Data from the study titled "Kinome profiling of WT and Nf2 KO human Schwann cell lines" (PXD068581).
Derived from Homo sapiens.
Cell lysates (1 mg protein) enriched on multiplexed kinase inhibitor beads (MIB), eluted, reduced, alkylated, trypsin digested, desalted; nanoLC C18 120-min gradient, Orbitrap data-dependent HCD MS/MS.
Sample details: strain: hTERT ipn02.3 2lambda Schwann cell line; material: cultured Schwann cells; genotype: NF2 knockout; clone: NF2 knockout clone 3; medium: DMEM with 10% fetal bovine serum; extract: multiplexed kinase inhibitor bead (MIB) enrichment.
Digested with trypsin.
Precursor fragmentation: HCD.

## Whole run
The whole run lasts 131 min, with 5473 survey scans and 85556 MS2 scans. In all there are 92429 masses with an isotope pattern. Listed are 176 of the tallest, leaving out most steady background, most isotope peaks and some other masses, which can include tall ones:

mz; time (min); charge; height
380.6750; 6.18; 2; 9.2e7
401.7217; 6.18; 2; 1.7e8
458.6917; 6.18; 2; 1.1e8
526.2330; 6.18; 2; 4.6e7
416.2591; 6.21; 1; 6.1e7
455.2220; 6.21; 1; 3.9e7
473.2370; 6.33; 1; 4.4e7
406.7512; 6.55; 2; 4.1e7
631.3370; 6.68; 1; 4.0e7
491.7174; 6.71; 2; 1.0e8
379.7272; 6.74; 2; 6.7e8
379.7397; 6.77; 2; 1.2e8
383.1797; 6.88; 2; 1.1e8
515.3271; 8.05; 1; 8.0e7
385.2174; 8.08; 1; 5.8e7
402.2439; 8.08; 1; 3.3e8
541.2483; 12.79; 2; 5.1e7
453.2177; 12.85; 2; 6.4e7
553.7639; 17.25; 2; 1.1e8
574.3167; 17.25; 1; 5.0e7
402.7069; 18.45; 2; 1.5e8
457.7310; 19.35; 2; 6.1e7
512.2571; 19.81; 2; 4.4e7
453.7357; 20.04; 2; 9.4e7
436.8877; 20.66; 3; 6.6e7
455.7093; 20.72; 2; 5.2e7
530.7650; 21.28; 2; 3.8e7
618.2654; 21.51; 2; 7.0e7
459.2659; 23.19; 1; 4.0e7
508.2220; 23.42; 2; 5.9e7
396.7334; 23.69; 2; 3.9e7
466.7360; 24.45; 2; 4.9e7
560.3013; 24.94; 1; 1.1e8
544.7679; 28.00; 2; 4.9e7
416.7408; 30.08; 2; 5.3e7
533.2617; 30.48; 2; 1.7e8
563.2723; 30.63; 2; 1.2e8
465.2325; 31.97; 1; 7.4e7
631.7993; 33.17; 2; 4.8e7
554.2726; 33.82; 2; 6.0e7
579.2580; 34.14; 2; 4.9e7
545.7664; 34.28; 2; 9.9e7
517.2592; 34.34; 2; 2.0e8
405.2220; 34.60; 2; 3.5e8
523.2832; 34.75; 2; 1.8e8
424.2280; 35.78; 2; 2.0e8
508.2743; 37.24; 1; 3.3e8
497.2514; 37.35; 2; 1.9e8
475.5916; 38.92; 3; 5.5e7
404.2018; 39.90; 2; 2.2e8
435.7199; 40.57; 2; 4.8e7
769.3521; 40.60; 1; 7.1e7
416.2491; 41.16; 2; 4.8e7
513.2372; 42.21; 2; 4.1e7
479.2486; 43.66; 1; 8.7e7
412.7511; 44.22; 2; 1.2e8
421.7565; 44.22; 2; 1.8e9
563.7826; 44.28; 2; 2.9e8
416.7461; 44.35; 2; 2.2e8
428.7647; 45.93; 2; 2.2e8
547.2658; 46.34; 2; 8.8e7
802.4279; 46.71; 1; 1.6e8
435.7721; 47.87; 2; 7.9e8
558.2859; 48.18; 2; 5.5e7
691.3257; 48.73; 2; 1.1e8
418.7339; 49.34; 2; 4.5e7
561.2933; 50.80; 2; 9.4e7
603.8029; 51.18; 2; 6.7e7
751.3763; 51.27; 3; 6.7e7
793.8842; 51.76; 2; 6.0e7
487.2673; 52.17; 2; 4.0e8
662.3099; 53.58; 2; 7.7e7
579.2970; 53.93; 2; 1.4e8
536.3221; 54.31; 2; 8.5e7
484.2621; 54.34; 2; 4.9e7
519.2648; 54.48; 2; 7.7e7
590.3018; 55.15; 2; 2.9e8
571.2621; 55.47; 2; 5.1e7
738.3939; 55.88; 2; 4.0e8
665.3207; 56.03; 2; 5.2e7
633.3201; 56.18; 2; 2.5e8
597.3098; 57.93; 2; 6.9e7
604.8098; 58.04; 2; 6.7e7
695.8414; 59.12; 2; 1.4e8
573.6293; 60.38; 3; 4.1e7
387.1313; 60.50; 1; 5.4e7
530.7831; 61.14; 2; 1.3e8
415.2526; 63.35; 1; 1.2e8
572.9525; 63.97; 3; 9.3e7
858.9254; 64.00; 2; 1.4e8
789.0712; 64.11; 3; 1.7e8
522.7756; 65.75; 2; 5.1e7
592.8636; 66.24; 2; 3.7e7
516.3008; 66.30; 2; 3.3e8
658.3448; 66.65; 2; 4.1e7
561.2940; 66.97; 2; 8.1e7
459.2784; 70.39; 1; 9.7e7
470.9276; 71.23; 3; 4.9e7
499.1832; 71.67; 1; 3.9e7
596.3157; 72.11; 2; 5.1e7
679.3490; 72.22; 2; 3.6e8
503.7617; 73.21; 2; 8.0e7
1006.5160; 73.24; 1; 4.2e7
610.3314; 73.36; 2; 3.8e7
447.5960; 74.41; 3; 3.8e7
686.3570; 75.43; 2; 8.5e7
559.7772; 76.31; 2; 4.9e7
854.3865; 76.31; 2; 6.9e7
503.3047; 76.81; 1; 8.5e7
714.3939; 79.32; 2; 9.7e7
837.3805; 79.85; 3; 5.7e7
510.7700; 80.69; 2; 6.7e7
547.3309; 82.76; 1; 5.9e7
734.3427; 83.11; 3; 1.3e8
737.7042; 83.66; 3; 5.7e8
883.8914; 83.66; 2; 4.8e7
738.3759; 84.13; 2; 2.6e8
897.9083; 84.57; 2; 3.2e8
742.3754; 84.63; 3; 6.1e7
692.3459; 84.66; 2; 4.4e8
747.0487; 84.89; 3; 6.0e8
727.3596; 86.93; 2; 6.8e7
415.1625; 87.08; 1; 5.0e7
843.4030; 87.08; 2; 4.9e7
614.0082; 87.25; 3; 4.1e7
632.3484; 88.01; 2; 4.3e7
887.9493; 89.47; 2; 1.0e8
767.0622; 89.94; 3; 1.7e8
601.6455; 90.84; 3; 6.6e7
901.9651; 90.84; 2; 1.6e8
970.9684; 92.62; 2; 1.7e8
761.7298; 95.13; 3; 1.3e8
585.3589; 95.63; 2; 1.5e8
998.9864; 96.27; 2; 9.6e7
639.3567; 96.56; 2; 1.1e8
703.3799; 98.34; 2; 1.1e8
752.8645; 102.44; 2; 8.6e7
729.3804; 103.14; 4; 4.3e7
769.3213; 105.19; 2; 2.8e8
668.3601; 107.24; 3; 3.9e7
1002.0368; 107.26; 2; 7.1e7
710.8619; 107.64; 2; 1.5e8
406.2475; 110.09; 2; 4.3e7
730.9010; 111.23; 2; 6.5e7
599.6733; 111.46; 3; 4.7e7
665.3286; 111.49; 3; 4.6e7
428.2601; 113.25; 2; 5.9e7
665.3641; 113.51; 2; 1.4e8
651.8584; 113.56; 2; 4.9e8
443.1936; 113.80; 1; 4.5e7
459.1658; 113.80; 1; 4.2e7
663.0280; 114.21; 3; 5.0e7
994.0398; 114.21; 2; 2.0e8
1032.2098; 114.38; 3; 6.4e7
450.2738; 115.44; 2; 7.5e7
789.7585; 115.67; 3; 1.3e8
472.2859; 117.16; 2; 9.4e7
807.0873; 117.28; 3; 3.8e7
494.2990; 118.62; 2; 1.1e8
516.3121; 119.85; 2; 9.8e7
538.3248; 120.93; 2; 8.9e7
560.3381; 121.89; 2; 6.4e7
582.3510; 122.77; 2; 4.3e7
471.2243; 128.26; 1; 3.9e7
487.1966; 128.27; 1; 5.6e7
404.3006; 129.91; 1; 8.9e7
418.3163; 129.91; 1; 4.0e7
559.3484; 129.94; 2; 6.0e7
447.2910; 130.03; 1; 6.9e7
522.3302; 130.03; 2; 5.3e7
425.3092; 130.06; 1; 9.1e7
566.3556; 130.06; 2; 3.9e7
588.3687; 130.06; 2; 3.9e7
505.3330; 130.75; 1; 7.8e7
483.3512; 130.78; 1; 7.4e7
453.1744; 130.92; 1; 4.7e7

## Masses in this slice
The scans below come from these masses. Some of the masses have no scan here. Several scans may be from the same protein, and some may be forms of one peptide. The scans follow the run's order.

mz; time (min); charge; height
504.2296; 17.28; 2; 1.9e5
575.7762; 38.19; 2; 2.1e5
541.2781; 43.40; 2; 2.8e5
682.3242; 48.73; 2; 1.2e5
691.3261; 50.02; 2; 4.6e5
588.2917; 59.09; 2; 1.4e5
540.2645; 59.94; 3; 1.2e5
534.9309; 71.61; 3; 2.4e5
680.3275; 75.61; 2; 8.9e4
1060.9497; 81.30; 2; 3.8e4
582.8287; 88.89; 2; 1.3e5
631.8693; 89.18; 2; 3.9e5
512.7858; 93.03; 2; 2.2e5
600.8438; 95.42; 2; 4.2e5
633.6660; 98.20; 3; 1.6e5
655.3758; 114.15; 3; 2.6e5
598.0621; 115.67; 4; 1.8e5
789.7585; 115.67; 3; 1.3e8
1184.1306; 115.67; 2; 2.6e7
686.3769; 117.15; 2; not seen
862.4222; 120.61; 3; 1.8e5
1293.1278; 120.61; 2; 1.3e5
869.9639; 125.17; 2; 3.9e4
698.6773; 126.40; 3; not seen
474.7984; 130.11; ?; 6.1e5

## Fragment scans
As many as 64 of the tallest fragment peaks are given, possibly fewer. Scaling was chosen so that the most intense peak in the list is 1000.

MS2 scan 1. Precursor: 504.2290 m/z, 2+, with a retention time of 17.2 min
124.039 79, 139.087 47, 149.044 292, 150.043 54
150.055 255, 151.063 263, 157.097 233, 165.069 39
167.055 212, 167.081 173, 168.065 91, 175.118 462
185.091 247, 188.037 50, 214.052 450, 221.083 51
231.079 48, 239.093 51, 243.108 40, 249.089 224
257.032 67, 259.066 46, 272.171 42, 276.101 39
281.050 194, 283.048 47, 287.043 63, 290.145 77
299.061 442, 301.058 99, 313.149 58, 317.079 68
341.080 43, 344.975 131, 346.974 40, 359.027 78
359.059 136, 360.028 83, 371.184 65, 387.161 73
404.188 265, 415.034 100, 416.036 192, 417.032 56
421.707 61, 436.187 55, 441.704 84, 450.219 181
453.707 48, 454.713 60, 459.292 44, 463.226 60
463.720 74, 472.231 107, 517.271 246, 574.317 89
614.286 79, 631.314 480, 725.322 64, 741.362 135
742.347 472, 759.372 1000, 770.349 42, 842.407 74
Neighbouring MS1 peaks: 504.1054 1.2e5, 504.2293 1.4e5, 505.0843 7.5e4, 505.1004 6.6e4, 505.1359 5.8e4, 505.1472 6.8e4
Peak assignments: 175.118 y1+, 185.091 b2-CH4SO+, 231.079 b2-H2O+, 249.089 b2+, 290.145 y2+, 313.149 b3-CH4SO+, 371.184 y6-H2O++, 387.161 y3-NH3+, 404.188 y3+, 421.707 y7-CH4SO++, 453.707 y7++, 472.231 precursor-CH4SO++, 517.271 y4+, 614.286 y5-NH3+, 631.314 y5+, 741.362 y6-H2O+, 742.347 y6-NH3+, 759.372 y6+, 842.407 y7-CH4SO+
Best candidate: TM[Oxidation]QNLNDR 0.99
Protein: Keratin, type I cytoskeletal 10 (KRT10, P13645) (or a close relative), a common contaminant

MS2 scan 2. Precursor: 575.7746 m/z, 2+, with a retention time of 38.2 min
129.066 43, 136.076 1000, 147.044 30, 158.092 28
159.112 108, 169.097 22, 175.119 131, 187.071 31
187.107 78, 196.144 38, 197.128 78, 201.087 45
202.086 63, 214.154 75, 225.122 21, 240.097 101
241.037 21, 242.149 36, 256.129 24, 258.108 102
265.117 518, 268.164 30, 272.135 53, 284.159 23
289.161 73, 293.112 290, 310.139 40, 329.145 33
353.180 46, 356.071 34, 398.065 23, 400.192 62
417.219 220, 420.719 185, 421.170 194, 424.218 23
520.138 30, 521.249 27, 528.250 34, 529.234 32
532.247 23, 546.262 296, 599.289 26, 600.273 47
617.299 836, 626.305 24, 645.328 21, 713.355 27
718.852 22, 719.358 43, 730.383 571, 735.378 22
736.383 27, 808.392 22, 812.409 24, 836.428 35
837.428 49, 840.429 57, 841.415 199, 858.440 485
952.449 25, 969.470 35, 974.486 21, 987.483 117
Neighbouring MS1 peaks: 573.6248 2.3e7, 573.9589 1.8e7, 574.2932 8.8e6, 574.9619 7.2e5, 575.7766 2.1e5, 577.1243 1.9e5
Peak assignments: 136.076 Imm-Y, 158.092 y1-NH3+, 175.119 y1+, 201.087 int AE, 214.154 int QL-CO, 240.097 int EQ-H2O, 242.149 int QL, 258.108 int EQ, 265.117 a2+, 272.135 y2-NH3+, 289.161 y2+, 293.112 b2+, 329.145 int AEQ, 400.192 y3-NH3+, 417.219 y3+, 420.719 y7-H2O++, 421.170 b3+, 528.250 y4-H2O+, 529.234 y4-NH3+, 546.262 y4+, 599.289 y5-H2O+, 600.273 y5-NH3+, 617.299 y5+, 713.355 y6-NH3+, 730.383 y6+, 840.429 y7-H2O+, 841.415 y7-NH3+, 858.440 y7+, 969.470 y8-H2O+, 987.483 y8+
Best candidate: YEQLAEQNR 0.99
Protein: Keratin, type I cytoskeletal 10 (KRT10, P13645) (or a close relative), a common contaminant

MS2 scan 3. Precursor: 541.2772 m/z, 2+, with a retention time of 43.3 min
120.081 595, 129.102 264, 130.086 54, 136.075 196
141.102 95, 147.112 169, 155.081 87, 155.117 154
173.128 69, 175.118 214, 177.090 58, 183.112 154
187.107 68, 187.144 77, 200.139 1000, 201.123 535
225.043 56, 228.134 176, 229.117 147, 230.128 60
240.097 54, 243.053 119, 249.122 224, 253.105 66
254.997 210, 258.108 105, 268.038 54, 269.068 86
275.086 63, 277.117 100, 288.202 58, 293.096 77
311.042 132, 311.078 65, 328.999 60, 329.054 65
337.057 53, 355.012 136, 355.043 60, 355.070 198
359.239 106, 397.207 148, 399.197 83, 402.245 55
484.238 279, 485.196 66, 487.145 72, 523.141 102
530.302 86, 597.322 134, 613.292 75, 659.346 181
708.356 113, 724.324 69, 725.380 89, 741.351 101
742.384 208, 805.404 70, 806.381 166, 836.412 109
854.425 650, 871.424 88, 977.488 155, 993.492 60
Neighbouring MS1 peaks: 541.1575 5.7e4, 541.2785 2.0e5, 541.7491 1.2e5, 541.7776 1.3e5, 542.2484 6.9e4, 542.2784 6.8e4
Peak assignments: 129.102 y1-H2O+, 130.086 y1-NH3+, 136.075 Imm-Y, 147.112 y1+, 200.139 a2+, 228.134 b2+, 397.207 y3+, 484.238 y4+, 597.322 y5+, 708.356 y6-NH3+, 725.380 y6+, 836.412 y7-H2O+, 854.425 y7+
Best candidate: NIEQISSYK 0.99
Protein: Keratin, type I cytoskeletal 10 (KRT10, P13645) (or a close relative), a common contaminant

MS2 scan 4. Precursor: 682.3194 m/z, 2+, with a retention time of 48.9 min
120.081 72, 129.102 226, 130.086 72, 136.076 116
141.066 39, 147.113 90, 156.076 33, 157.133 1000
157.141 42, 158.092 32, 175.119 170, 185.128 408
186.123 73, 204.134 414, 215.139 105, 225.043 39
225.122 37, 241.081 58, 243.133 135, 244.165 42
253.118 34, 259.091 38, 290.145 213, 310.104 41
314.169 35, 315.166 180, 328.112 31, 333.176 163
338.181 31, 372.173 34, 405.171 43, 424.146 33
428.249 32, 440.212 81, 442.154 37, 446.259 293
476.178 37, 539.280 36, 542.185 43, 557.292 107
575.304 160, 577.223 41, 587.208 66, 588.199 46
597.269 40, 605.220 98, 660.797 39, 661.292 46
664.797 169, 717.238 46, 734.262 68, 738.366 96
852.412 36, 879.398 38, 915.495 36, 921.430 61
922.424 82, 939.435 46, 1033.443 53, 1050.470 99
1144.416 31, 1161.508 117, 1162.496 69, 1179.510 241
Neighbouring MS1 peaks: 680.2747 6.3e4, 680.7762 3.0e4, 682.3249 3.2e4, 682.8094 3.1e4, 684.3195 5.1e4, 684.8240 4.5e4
Peak assignments: 129.102 y1-H2O+, 130.086 y1-NH3+, 136.076 Imm-Y, 147.113 y1+, 157.133 a2+, 185.128 b2+, 186.123 y2-H2O+, 204.134 y2+, 215.139 int LE-CO, 225.122 int LE-H2O, 241.081 int EE[Dehydrated], 243.133 int LE, 310.104 int EE[Dehydrated]S-H2O, 314.169 b3+, 315.166 y3-H2O+, 328.112 int EE[Dehydrated]S, 333.176 y3+, 372.173 int ELE, 428.249 y4-H2O+, 442.154 int EE[Dehydrated]SN, 446.259 y4+, 476.178 int E[Dehydrated]SNY, 557.292 y5-H2O+, 575.304 y5+, 738.366 y6+, 852.412 y7+, 921.430 y8-H2O+, 922.424 y8-NH3+, 939.435 y8+, 1033.443 y9-NH3+, 1050.470 y9+, 1161.508 y10-H2O+, 1162.496 y10-NH3+, 1179.510 y10+
Best candidate: ALEE[Dehydrated]SNYELEGK 0.80; else ALEES[Dehydrated]NYELEGK 0.10
The peaks do not settle the modification site.
Protein: Keratin, type I cytoskeletal 10 (KRT10, P13645) (or a close relative), a common contaminant

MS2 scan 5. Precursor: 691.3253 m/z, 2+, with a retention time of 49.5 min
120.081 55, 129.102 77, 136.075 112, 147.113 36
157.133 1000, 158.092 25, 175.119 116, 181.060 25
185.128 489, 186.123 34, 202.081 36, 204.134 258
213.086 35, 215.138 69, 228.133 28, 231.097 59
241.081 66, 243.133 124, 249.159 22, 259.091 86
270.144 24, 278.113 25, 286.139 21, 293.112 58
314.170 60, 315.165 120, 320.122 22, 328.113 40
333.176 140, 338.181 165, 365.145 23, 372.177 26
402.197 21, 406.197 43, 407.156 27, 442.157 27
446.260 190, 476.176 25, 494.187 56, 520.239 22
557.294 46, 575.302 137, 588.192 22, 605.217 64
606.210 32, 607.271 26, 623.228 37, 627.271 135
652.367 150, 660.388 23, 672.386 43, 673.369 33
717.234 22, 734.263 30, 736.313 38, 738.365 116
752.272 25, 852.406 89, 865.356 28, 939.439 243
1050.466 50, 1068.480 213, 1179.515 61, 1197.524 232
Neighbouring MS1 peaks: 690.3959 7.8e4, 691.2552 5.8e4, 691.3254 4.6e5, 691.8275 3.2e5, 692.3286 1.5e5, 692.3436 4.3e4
Peak assignments: 129.102 y1-H2O+, 136.075 Imm-Y, 147.113 y1+, 157.133 a2+, 185.128 b2+, 186.123 y2-H2O+, 202.081 int SN, 204.134 y2+, 215.138 int LE-CO, 231.097 int EE-CO, 241.081 int EE-H2O, 243.133 int LE, 259.091 int EE, 278.113 int NY, 293.112 int YE, 314.170 b3+, 315.165 y3-H2O+, 333.176 y3+, 365.145 int SNY, 372.177 int LEE, 406.197 int YEL, 407.156 int NYE, 446.260 y4+, 494.187 int ESNY, 520.239 int NYEL, 557.294 y5-H2O+, 575.302 y5+, 738.365 y6+, 852.406 y7+, 939.439 y8+, 1050.466 y9-H2O+, 1068.480 y9+, 1179.515 y10-H2O+, 1197.524 y10+
Best candidate: ALEESNYELEGK 0.99
Protein: Keratin, type I cytoskeletal 10 (KRT10, P13645) (or a close relative), a common contaminant

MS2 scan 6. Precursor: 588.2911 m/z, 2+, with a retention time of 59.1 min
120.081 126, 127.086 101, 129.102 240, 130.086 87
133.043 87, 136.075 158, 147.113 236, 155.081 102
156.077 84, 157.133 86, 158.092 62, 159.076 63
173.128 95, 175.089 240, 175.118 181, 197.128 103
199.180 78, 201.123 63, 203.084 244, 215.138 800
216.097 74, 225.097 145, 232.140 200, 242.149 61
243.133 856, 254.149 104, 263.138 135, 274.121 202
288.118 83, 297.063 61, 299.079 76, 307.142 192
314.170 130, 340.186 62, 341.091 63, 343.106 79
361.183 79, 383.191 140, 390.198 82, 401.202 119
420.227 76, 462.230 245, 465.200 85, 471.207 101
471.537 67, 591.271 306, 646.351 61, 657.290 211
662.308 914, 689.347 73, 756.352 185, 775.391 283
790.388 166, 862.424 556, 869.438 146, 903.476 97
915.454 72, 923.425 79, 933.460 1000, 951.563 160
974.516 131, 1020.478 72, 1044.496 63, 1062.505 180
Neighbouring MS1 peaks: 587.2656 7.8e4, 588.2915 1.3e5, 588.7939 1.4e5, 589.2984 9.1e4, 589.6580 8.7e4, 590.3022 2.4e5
Peak assignments: 158.092 y1-NH3+, 159.076 int AS, 173.128 int SL-CO, 175.118 y1+, 201.123 int SL, 215.138 a2+, 232.140 y2+, 243.133 b2+, 288.118 int EAS, 314.170 b3+, 361.183 y3+, 383.191 b4-H2O+, 401.202 b4+, 462.230 y4+, 591.271 y5+, 662.308 y6+, 775.391 y7+, 862.424 y8+, 915.454 y9-H2O+, 933.460 y9+, 1044.496 y10-H2O+, 1062.505 y10+
Best candidate: LEASLAETEGR 0.90
Protein: Keratin, type I cytoskeletal 10 (KRT10, P13645) (or a close relative), a common contaminant

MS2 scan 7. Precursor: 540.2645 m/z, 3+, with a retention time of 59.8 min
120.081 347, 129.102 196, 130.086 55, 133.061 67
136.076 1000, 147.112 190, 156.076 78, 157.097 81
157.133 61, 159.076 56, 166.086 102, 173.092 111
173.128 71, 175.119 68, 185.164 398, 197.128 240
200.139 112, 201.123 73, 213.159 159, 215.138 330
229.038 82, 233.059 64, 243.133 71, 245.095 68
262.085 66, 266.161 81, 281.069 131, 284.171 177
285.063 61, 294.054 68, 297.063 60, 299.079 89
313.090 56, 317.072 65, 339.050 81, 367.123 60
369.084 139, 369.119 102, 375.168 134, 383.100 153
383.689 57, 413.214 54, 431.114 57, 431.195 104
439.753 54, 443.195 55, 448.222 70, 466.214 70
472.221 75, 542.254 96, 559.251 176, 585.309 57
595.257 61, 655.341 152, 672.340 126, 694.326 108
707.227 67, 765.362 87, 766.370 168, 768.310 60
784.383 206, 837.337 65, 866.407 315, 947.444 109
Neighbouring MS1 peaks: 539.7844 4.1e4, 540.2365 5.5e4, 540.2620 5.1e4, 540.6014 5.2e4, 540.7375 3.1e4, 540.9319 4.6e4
Peak assignments: 129.102 y1-H2O+, 130.086 y1-NH3+, 136.076 Imm-Y, 147.112 y1+, 157.097 a2+, 266.161 y2-H2O+, 284.171 y2+, 375.168 int M[Oxidation]VQ, 383.689 y6-H2O++, 413.214 y3+, 431.195 b4+, 472.221 int PM[Oxidation]VQ, 542.254 y4+, 559.251 b5+, 585.309 int PM[Oxidation]VQI, 655.341 y5+, 672.340 b6+, 766.370 y12++, 784.383 y6+, 947.444 y7+
Best candidate: SPM[Oxidation]VQIYELEEHK 0.99
Protein: 5'-AMP-activated protein kinase subunit gamma-2 (PRKAG2, Q9UGJ0)
Likely interfering peptide: VLTAVEMGMK, 2+, precursor 539.79. Ions: 213.159 b2+, 466.214 y4+, 595.257 y5+, 694.326 y6+, 765.362 y7+, 866.407 y8+

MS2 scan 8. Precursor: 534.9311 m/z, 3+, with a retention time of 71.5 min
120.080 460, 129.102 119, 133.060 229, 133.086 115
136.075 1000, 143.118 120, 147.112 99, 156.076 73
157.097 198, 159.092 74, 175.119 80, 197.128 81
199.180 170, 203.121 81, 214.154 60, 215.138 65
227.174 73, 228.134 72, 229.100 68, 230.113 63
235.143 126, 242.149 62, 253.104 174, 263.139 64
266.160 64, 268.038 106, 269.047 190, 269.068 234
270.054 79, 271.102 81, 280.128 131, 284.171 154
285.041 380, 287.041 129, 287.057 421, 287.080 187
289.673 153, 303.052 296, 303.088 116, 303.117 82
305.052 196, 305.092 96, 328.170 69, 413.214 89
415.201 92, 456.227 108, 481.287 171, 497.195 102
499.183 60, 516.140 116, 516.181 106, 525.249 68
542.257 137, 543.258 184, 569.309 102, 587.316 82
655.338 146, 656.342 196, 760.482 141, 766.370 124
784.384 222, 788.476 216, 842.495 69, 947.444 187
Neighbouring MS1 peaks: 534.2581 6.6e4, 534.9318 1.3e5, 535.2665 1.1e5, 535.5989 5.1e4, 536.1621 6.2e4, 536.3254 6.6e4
Against scan 7, the neutral mass is about 16.00 Da lighter. The peaks in common include that scan's y1+, y2+, y3+, y4+, y5+, y6+ and y7+. Shifted by that mass: that scan's b4+ to 415.201, b5+ to 543.258, b6+ to 656.342.
Peak assignments: 129.102 y1-H2O+, 136.075 Imm-Y, 147.112 y1+, 157.097 a2+, 266.160 y2-H2O+, 284.171 y2+, 328.170 y5++, 413.214 y3+, 415.201 b4+, 456.227 int PMVQ, 525.249 b5-H2O+, 542.257 y4+, 543.258 b5+, 569.309 int PMVQI, 655.338 y5+, 656.342 b6+, 766.370 y6-H2O+, 784.384 y6+, 947.444 y7+
Best candidate: SPMVQIYELEEHK 0.99
Protein: 5'-AMP-activated protein kinase subunit gamma-2 (PRKAG2, Q9UGJ0)

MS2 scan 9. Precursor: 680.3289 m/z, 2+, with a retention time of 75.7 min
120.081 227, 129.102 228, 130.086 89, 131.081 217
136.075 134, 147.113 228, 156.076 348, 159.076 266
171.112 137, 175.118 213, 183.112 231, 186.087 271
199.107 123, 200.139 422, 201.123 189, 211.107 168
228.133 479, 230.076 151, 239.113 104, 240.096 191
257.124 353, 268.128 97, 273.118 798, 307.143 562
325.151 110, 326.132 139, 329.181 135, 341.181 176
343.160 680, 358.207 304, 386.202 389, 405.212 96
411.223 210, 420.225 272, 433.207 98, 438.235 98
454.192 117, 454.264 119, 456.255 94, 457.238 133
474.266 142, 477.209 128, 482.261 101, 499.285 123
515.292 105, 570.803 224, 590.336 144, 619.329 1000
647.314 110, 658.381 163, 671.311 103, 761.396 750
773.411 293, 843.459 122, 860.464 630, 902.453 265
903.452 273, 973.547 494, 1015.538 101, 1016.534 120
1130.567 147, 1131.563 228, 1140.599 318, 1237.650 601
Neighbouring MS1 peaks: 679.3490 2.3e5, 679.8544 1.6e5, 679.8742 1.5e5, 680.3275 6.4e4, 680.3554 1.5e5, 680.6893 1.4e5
Peak assignments: 136.075 Imm-Y, 156.076 y1+, 454.192 b4-NH3+, 477.209 y4+, 647.314 y6+
Best candidate: QNLDELGIGTYH 0.35
Protein: 5'-AMP-activated protein kinase subunit gamma-2 (PRKAG2, Q9UGJ0), if the peptide is right

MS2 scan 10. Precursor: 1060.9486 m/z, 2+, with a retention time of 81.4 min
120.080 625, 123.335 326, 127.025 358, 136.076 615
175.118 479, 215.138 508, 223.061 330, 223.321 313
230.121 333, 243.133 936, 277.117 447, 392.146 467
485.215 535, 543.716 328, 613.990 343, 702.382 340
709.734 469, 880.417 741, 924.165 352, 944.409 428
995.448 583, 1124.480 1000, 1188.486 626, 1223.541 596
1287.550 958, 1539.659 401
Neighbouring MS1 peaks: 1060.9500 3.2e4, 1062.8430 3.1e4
Peak assignments: 120.080 Imm-F, 136.076 Imm-Y, 175.118 y1+, 215.138 a2+, 243.133 b2+, 277.117 int EF, 392.146 int FED, 485.215 y3+, 880.417 y8-CH4SO+, 944.409 y8+, 1124.480 y10-CH4SO+, 1188.486 y10+, 1223.541 y11-CH4SO+, 1287.550 y11+
Best candidate: LEFEDEAVEDSESGVYM[Oxidation]R 0.90
Protein: 5'-AMP-activated protein kinase subunit gamma-2 (PRKAG2, Q9UGJ0)

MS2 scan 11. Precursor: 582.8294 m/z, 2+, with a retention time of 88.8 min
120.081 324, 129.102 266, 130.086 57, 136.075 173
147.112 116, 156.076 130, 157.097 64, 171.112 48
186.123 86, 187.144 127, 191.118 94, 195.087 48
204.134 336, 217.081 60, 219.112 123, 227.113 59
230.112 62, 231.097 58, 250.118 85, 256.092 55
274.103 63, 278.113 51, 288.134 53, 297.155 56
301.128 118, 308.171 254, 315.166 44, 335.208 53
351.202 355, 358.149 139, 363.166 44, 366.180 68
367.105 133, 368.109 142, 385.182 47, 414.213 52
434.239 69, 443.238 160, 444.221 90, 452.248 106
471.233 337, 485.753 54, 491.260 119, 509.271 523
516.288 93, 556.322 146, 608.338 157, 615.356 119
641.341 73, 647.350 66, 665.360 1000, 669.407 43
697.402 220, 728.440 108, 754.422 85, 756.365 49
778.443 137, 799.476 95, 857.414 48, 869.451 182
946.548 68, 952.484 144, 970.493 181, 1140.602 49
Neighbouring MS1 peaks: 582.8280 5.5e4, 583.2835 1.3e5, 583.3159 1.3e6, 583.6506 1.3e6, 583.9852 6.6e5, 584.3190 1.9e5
Peak assignments: 120.081 Imm-F, 191.118 a2+, 219.112 b2+, 366.180 b3+, 516.288 y5+, 615.356 y6+, 728.440 y7+, 799.476 y8+, 946.548 y9+
Best candidate: AFFALVANGVR 0.90
Protein: 5'-AMP-activated protein kinase subunit gamma-2 (PRKAG2, Q9UGJ0) (or a close relative)
Likely interfering peptide: IGHYILGDTLGVGTFGK, 3+, precursor 583.32. Ions: 147.112 y1+, 171.112 b2+, 204.134 y2+, 308.171 b3+, 351.202 y3+, 452.248 y4+, 471.233 b4+, 509.271 y5+, 608.338 y6+, 665.360 y7+, 697.402 b6+, 754.422 b7+, 778.443 y8+, 869.451 b8+, 970.493 b9+, 1140.602 b11+

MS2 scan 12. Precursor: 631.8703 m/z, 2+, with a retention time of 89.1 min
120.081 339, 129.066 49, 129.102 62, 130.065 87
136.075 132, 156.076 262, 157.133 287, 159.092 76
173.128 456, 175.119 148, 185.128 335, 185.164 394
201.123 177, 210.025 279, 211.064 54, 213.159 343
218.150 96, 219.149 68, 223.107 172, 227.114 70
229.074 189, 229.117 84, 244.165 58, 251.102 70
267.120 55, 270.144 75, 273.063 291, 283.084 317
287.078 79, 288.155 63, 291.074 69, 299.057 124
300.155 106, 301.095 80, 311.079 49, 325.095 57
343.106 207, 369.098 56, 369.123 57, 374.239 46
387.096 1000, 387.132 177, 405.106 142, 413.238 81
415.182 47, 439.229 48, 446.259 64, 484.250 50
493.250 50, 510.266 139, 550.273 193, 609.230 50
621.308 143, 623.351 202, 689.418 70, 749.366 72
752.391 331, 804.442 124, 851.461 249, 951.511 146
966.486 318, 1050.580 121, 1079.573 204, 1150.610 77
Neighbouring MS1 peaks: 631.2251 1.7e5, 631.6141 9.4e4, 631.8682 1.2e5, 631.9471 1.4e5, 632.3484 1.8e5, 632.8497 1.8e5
Peak assignments: 120.081 Imm-F, 129.102 y1-H2O+, 185.164 a2+, 213.159 b2+, 374.239 y3+, 623.351 precursor-NH3++, 689.418 y6+, 804.442 y7+, 951.511 y8+, 1050.580 y9+
Best candidate: LVVFDTTLQVK 0.99
Protein: 5'-AMP-activated protein kinase subunit gamma-2 (PRKAG2, Q9UGJ0)
Likely interfering peptide: LALDVEIATYR, 2+, precursor 632.35. Ions: 175.119 y1+, 185.128 b2+, 413.238 b4+, 439.229 y3+, 510.266 y4+, 752.391 y6+, 851.461 y7+, 966.486 y8+, 1079.573 y9+, 1150.610 y10+

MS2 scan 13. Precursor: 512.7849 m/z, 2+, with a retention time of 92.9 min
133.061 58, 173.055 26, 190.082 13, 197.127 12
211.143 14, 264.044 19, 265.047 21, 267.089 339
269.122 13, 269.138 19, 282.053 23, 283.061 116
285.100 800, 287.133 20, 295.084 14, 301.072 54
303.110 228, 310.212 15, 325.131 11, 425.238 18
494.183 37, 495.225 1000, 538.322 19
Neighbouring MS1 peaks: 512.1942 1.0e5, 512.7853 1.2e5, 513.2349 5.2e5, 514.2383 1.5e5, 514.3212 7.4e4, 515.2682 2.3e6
Peak assignments: 133.061 y1+, 173.055 y2-NH3+, 190.082 y2+, 211.143 b2+, 310.212 b3+, 538.322 b5+
Best candidate: LPVIDPISGN 0.90
Protein: 5'-AMP-activated protein kinase subunit gamma-2 (PRKAG2, Q9UGJ0)

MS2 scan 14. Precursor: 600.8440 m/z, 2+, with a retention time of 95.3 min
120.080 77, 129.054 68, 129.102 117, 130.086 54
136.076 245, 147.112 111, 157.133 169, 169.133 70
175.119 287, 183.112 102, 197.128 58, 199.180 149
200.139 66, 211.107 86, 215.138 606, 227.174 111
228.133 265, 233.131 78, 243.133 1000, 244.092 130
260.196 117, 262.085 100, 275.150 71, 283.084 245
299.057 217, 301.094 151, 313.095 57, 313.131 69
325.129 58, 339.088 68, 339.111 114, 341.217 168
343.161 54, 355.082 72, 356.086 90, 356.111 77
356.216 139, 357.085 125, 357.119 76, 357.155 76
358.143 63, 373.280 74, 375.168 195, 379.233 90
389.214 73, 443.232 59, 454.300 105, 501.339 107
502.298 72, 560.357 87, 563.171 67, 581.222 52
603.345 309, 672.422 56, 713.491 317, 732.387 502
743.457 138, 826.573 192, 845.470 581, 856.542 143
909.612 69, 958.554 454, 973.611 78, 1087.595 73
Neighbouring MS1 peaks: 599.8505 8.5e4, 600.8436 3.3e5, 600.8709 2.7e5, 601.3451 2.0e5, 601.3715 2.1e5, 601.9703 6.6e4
Peak assignments: 175.119 y1+, 199.180 int IL-CO, 215.138 a2+, 227.174 int IL, 243.133 b2+, 356.216 b3+, 389.214 y3+, 502.298 y4+, 603.345 y5+, 732.387 y6+, 845.470 y7+, 958.554 y8+, 1087.595 y9+
Best candidate: LEILETIVDR 0.99
Protein: 5'-AMP-activated protein kinase subunit gamma-2 (PRKAG2, Q9UGJ0)
Likely interfering peptide: LNM[Oxidation]ILVQILK, 2+, precursor 600.87. Ions: 147.112 y1+, 228.133 b2+, 260.196 y2+, 373.280 y3+, 375.168 b3+, 501.339 y4+, 713.491 y6+, 826.573 y7+, 973.611 y8+

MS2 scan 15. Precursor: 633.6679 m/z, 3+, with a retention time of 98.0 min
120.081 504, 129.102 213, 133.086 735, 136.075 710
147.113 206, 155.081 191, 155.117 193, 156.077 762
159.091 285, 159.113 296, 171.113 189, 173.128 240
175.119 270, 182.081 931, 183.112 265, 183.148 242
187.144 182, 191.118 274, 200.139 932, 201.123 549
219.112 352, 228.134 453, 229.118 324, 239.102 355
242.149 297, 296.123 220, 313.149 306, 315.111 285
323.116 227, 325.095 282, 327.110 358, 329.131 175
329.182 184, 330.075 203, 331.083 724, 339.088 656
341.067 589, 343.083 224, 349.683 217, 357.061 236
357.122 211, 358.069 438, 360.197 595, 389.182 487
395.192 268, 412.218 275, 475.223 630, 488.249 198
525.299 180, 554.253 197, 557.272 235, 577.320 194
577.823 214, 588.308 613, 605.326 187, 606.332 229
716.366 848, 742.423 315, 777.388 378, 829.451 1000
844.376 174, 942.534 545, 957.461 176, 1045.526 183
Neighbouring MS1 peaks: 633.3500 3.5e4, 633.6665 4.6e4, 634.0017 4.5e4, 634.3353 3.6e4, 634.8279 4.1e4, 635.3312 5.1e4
Peak assignments: 175.119 y1+, 200.139 a2+, 228.134 b2+, 329.182 b3+, 349.683 y6-H2O++, 360.197 y3+, 412.218 b4-H2O+, 475.223 y4+, 588.308 y5+, 716.366 y6+, 829.451 y7+, 844.376 b8+, 942.534 y8+, 957.461 b9+
Best candidate: NLTTDNANILLQIDNAR 0.99
Protein: Keratin, type I cytoskeletal 10 (KRT10, P13645) (or a close relative), a common contaminant

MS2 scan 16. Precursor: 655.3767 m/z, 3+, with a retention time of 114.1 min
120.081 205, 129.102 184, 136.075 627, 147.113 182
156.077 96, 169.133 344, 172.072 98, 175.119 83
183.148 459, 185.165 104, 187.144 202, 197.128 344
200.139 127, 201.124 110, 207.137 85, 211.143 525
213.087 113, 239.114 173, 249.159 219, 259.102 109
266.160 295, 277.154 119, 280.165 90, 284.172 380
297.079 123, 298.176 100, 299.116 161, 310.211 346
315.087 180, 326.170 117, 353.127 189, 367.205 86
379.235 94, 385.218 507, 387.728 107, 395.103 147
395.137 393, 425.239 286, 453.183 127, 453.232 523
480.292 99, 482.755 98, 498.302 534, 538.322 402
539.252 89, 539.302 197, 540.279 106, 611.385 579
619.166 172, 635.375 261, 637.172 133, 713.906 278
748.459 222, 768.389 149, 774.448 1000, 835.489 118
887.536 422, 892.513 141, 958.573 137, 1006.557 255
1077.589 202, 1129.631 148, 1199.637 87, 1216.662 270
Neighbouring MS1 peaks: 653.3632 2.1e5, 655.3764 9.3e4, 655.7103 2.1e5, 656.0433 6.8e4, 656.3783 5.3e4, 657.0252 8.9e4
Compared with scan 13, the neutral mass is about 939.55 Da heavier. The peaks in common include scan 13's b2+, b3+ and b5+. Shifted by that mass: that scan's y2+ to 1129.631 (y10+ here).
Peak assignments: 129.102 y1-H2O+, 136.075 Imm-Y, 147.113 y1+, 169.133 int PV-CO, 172.072 int GN, 183.148 a2+, 197.128 int PV, 201.124 int IS, 211.143 b2+, 213.087 int DP, 239.114 int TH, 249.159 int LY-CO, 259.102 int SGN, 266.160 y2-H2O+, 277.154 int LY, 280.165 int PIS-H2O, 284.172 y2+, 298.176 int PIS, 310.211 b3+, 326.170 int IDP, 367.205 y3-H2O+, 385.218 y3+, 387.728 y6++, 425.239 int PVID, 480.292 y4-H2O+, 498.302 y4+, 538.322 b5+, 540.279 int PISGNA, 611.385 y5+, 635.375 b6+, 713.906 y13++, 748.459 b7+, 774.448 y6+, 835.489 b8+, 887.536 y7+, 892.513 b9+, 958.573 y8+, 1006.557 b10+, 1077.589 b11+, 1129.631 y10+, 1199.637 y11-NH3+, 1216.662 y11+
Best candidate: LPVIDPISGNALYILTHK 0.90; else PLVIDPISGNALYILTHK 0.10
The order of two neighbouring residues is in doubt.
Protein: 5'-AMP-activated protein kinase subunit gamma-2 (PRKAG2, Q9UGJ0)

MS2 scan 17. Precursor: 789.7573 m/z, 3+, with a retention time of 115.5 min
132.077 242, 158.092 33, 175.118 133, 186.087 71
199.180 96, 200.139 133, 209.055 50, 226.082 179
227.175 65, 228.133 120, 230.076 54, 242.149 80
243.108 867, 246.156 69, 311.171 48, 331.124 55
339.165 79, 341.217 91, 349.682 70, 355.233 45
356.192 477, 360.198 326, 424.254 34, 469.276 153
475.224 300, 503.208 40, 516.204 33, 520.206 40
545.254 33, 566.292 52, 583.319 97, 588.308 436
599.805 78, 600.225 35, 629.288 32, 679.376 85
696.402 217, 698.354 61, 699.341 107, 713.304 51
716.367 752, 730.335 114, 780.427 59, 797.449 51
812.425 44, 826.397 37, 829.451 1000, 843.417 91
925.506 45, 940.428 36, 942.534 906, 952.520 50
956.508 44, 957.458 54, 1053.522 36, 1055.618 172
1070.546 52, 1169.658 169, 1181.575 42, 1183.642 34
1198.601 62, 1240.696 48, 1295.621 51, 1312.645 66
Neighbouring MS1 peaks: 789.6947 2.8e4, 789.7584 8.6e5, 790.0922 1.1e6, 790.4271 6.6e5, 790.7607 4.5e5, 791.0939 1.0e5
Compared with scan 15, this peptide measures about 468.27 Da heavier. Shared peaks include that scan's y1+, y3+, y4+, y5+, y6+, y7+ and y8+. Shifted by that mass: that scan's b2+ to 696.402 (b6+ here), b3+ to 797.449 (b7+ here), b8+ to 1312.645 (b12+ here).
Peak assignments: 158.092 y1-NH3+, 175.118 y1+, 186.087 int NA, 199.180 int IL-CO, 200.139 int LN-CO, 226.082 b2-NH3+, 227.175 int IL, 228.133 int LN, 230.076 int DN, 242.149 int QI, 243.108 b2+, 246.156 y2+, 331.124 int TDN, 339.165 b3-NH3+, 341.217 int ILN, 349.682 y6-H2O++, 355.233 int QIL, 356.192 b3+, 360.198 y3+, 469.276 b4+, 475.224 y4+, 566.292 b5-NH3+, 583.319 b5+, 588.308 y5+, 679.376 b6-NH3+, 696.402 b6+, 698.354 y6-H2O+, 699.341 y6-NH3+, 716.367 y6+, 780.427 b7-NH3+, 797.449 b7+, 812.425 y7-NH3+, 829.451 y7+, 925.506 y8-NH3+, 942.534 y8+, 1055.618 y9+, 1169.658 y10+, 1181.575 b11-NH3+, 1198.601 b11+, 1240.696 y11+, 1295.621 b12-NH3+, 1312.645 b12+
Best candidate: NQILNLTTDNANILLQIDNAR 0.99
Protein: Keratin, type I cytoskeletal 10 (KRT10, P13645) (or a close relative), a common contaminant

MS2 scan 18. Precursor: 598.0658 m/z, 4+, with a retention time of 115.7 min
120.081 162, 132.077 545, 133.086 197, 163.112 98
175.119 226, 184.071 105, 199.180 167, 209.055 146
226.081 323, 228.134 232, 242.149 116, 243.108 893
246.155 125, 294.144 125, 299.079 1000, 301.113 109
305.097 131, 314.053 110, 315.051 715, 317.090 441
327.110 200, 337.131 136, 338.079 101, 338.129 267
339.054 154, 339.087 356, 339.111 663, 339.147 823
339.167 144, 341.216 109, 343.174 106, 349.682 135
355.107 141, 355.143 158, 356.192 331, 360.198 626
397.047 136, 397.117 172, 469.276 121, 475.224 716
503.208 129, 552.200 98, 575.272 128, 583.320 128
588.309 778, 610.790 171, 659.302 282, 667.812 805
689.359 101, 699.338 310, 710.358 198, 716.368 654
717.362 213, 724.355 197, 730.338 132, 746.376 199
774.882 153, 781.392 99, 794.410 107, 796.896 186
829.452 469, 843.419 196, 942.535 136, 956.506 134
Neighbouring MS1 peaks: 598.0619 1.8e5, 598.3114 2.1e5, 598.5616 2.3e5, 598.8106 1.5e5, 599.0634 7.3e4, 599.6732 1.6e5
Against scan 17, this peptide measures about 21.98 Da heavier. Recurring here: that scan's y1+, y2+, y3+, y4+, y5+, y6+, y7+ and y8+.
Peak assignments: 175.119 y1+, 226.081 b2-NH3+, 243.108 b2+, 246.155 y2+, 301.113 int DNA, 339.167 b3-NH3+, 341.216 int ILN, 343.174 y3-NH3+, 349.682 y6-H2O++, 356.192 b3+, 360.198 y3+, 469.276 b4+, 475.224 y4+, 583.320 b5+, 588.309 y5+, 699.338 y6-NH3+, 716.368 y6+, 746.376 y13++, 796.896 y14++, 829.452 y7+, 942.535 y8+
Best candidate: NQILNLTTDNANILLQIDNAR, carrying a sodium ion in place of a proton (+21.982 Da) at an undetermined site 0.90
Protein: Keratin, type I cytoskeletal 10 (KRT10, P13645) (or a close relative), a common contaminant

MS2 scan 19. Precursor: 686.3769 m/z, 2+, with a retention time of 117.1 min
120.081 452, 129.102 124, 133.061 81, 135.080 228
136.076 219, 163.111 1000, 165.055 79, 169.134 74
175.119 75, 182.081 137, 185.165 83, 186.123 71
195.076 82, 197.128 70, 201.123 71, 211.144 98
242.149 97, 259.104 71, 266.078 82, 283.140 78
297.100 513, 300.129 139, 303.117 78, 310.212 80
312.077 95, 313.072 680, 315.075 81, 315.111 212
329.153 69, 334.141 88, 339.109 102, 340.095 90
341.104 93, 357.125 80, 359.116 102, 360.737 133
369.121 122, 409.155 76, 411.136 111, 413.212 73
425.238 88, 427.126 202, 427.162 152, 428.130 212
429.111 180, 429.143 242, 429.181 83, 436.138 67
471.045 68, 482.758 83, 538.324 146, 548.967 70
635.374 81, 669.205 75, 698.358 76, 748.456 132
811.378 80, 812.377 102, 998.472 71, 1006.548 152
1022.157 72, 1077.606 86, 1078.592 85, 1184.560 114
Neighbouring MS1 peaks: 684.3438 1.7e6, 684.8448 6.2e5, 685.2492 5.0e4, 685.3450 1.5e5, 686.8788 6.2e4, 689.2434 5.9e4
Compared with scan 13, this peptide measures about 347.18 Da heavier. Recurring here: that scan's b2+, b3+ and b5+.
Peak assignments: 136.076 Imm-Y, 182.081 y1+, 211.144 b2+, 310.212 b3+, 538.324 b5+, 635.374 b6+, 748.456 b7+, 1006.548 b10+, 1077.606 b11+
Best candidate: LPVIDPISGNALY 0.90
Protein: 5'-AMP-activated protein kinase subunit gamma-2 (PRKAG2, Q9UGJ0)

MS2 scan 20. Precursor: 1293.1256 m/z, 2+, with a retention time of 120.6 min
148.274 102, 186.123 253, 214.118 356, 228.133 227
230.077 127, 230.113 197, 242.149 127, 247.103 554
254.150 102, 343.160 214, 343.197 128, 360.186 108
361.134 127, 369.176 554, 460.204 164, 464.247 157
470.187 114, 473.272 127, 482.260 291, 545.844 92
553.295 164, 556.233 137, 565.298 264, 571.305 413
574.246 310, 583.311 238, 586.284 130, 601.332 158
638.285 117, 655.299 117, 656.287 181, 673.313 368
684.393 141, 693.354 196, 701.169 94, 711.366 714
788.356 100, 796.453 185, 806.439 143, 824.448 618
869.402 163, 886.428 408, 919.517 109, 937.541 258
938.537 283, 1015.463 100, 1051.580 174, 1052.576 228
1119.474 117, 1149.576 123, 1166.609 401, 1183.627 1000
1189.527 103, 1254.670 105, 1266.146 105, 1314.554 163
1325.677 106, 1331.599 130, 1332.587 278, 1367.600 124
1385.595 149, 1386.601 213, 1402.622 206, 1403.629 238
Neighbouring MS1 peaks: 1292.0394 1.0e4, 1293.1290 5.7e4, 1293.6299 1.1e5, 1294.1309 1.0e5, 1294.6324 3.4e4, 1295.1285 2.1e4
Peak assignments: 186.123 a2+, 214.118 b2+, 228.133 int LN, 230.077 y2-NH3+, 230.113 int TQ, 242.149 int QL, 247.103 y2+, 254.150 int PGV, 343.160 y3-NH3+, 343.197 int LTQ, 360.186 y3+, 361.134 int STGD, 369.176 int PGVD, 473.272 y4+, 482.260 int PGVDL, 556.233 b6-H2O+, 574.246 b6+, 583.311 int PGVDLT, 601.332 y5+, 655.299 b7-H2O+, 656.287 b7-NH3+, 673.313 b7+, 869.402 b9-NH3+, 886.428 b9+, 1015.463 b10+, 1166.609 y11-NH3+, 1183.627 y11+, 1254.670 y12+, 1314.554 b13-NH3+, 1331.599 b13+, 1385.595 b14-NH3+, 1386.601 b14-NH3+ M+1, 1402.622 b14+, 1403.629 b14+ M+1
Best candidate: NVSTGDVNVEMNAAPGVDLTQLLNN 0.90
Protein: Keratin, type I cytoskeletal 10 (KRT10, P13645) (or a close relative), a common contaminant

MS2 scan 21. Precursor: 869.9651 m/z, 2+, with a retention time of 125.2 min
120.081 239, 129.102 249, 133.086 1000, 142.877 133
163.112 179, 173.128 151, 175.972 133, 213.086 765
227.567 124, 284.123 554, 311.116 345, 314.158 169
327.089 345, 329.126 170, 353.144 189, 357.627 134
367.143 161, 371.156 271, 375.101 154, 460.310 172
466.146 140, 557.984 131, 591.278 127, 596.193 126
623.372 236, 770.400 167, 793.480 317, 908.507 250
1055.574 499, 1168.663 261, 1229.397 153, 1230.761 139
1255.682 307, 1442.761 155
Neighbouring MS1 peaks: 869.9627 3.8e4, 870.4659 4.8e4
Peak assignments: 120.081 Imm-F, 129.102 y1-H2O+, 173.128 a2+, 284.123 int PDA, 371.156 int SPDA, 460.310 y4+, 623.372 y5+, 793.480 y7+, 908.507 y8+, 1055.574 y9+, 1168.663 y10+, 1255.682 y11+
Best candidate: ISPDASLFDAVYSLIK 0.90
Protein: 5'-AMP-activated protein kinase subunit gamma-2 (PRKAG2, Q9UGJ0)

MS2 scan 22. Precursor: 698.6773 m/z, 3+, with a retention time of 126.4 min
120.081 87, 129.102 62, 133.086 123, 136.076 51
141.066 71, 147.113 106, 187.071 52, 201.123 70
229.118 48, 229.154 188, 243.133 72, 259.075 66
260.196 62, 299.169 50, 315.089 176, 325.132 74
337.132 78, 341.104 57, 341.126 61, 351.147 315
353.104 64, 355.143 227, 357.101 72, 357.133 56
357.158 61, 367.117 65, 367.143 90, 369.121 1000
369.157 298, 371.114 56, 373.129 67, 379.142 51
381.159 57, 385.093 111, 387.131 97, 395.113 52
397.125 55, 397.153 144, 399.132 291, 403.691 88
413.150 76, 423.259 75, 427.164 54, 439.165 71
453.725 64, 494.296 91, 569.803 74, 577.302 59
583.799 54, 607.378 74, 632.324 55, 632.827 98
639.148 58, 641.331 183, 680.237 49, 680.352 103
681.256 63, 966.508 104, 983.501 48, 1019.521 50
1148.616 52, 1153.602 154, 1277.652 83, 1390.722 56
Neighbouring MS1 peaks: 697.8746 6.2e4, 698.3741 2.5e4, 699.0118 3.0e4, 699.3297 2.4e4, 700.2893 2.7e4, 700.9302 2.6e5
Peak assignments: 129.102 y1-H2O+, 136.076 Imm-Y, 147.113 y1+, 187.071 b2+, 260.196 y2+, 423.259 y3+, 494.296 y4+, 607.378 y5+, 966.508 y8+, 1148.616 y10+, 1277.652 y11+, 1390.722 y12+
Best candidate: ADLEM[Oxidation]QIES[Dehydrated]LTEELAYLK 0.30
Protein: Keratin, type I cytoskeletal 10 (KRT10, P13645) (or a close relative), a common contaminant, if the peptide is right

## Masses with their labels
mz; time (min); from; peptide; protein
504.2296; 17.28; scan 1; TM[Oxidation]QNLNDR; KRT10 (or a close relative), a contaminant
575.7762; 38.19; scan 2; YEQLAEQNR; KRT10 (or a close relative), a contaminant
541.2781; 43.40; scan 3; NIEQISSYK; KRT10 (or a close relative), a contaminant
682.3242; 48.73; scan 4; ALEE[Dehydrated]SNYELEGK (site uncertain); KRT10 (or a close relative), a contaminant
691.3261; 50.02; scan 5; ALEESNYELEGK; KRT10 (or a close relative), a contaminant
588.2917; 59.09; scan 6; LEASLAETEGR; KRT10 (or a close relative), a contaminant
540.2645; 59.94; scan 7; SPM[Oxidation]VQIYELEEHK; PRKAG2
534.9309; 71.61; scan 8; SPMVQIYELEEHK; PRKAG2
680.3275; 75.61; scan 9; QNLDELGIGTYH (only a guess); PRKAG2, if the peptide is right
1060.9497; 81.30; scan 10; LEFEDEAVEDSESGVYM[Oxidation]R; PRKAG2
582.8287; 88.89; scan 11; AFFALVANGVR; PRKAG2 (or a close relative)
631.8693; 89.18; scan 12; LVVFDTTLQVK; PRKAG2
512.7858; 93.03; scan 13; LPVIDPISGN; PRKAG2
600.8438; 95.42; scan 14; LEILETIVDR; PRKAG2
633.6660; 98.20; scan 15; NLTTDNANILLQIDNAR; KRT10 (or a close relative), a contaminant
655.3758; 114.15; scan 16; LPVIDPISGNALYILTHK; PRKAG2
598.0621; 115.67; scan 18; NQILNLTTDNANILLQIDNAR plus a sodium ion in place of a proton (+21.982 Da), site not determined; KRT10 (or a close relative), a contaminant
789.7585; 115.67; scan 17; NQILNLTTDNANILLQIDNAR; KRT10 (or a close relative), a contaminant
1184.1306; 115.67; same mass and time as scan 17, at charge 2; NQILNLTTDNANILLQIDNAR; KRT10 (or a close relative), a contaminant
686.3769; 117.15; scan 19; LPVIDPISGNALY; PRKAG2
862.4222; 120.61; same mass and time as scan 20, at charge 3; NVSTGDVNVEMNAAPGVDLTQLLNN; KRT10 (or a close relative), a contaminant
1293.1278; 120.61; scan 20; NVSTGDVNVEMNAAPGVDLTQLLNN; KRT10 (or a close relative), a contaminant
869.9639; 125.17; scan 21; ISPDASLFDAVYSLIK; PRKAG2
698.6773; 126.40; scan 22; ADLEM[Oxidation]QIES[Dehydrated]LTEELAYLK (only a guess); KRT10 (or a close relative), a contaminant, if the peptide is right
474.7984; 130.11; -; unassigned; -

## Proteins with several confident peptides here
- Scans 1, 2, 3, 4, 5, 6, 15, 17, 18 and 20: 8 peptides of Keratin, type I cytoskeletal 10 (KRT10, P13645), a common contaminant. These scans cover residues 149-156, 166-177, 208-228, 296-320, 325-333, 354-362 and 389-399 of its 584 residues. 1 of the peptides could also come from a close relative. Scan 22 may belong here too.
- Scans 7, 8, 10, 11, 12, 13, 14, 16, 19 and 21: 9 peptides of 5'-AMP-activated protein kinase subunit gamma-2 (PRKAG2, Q9UGJ0). These scans cover residues 246-263, 280-290, 292-302, 333-345, 364-379, 385-402 and 514-523 of its 569 residues. 1 of the peptides could also come from a close relative. Scan 9 may belong here too.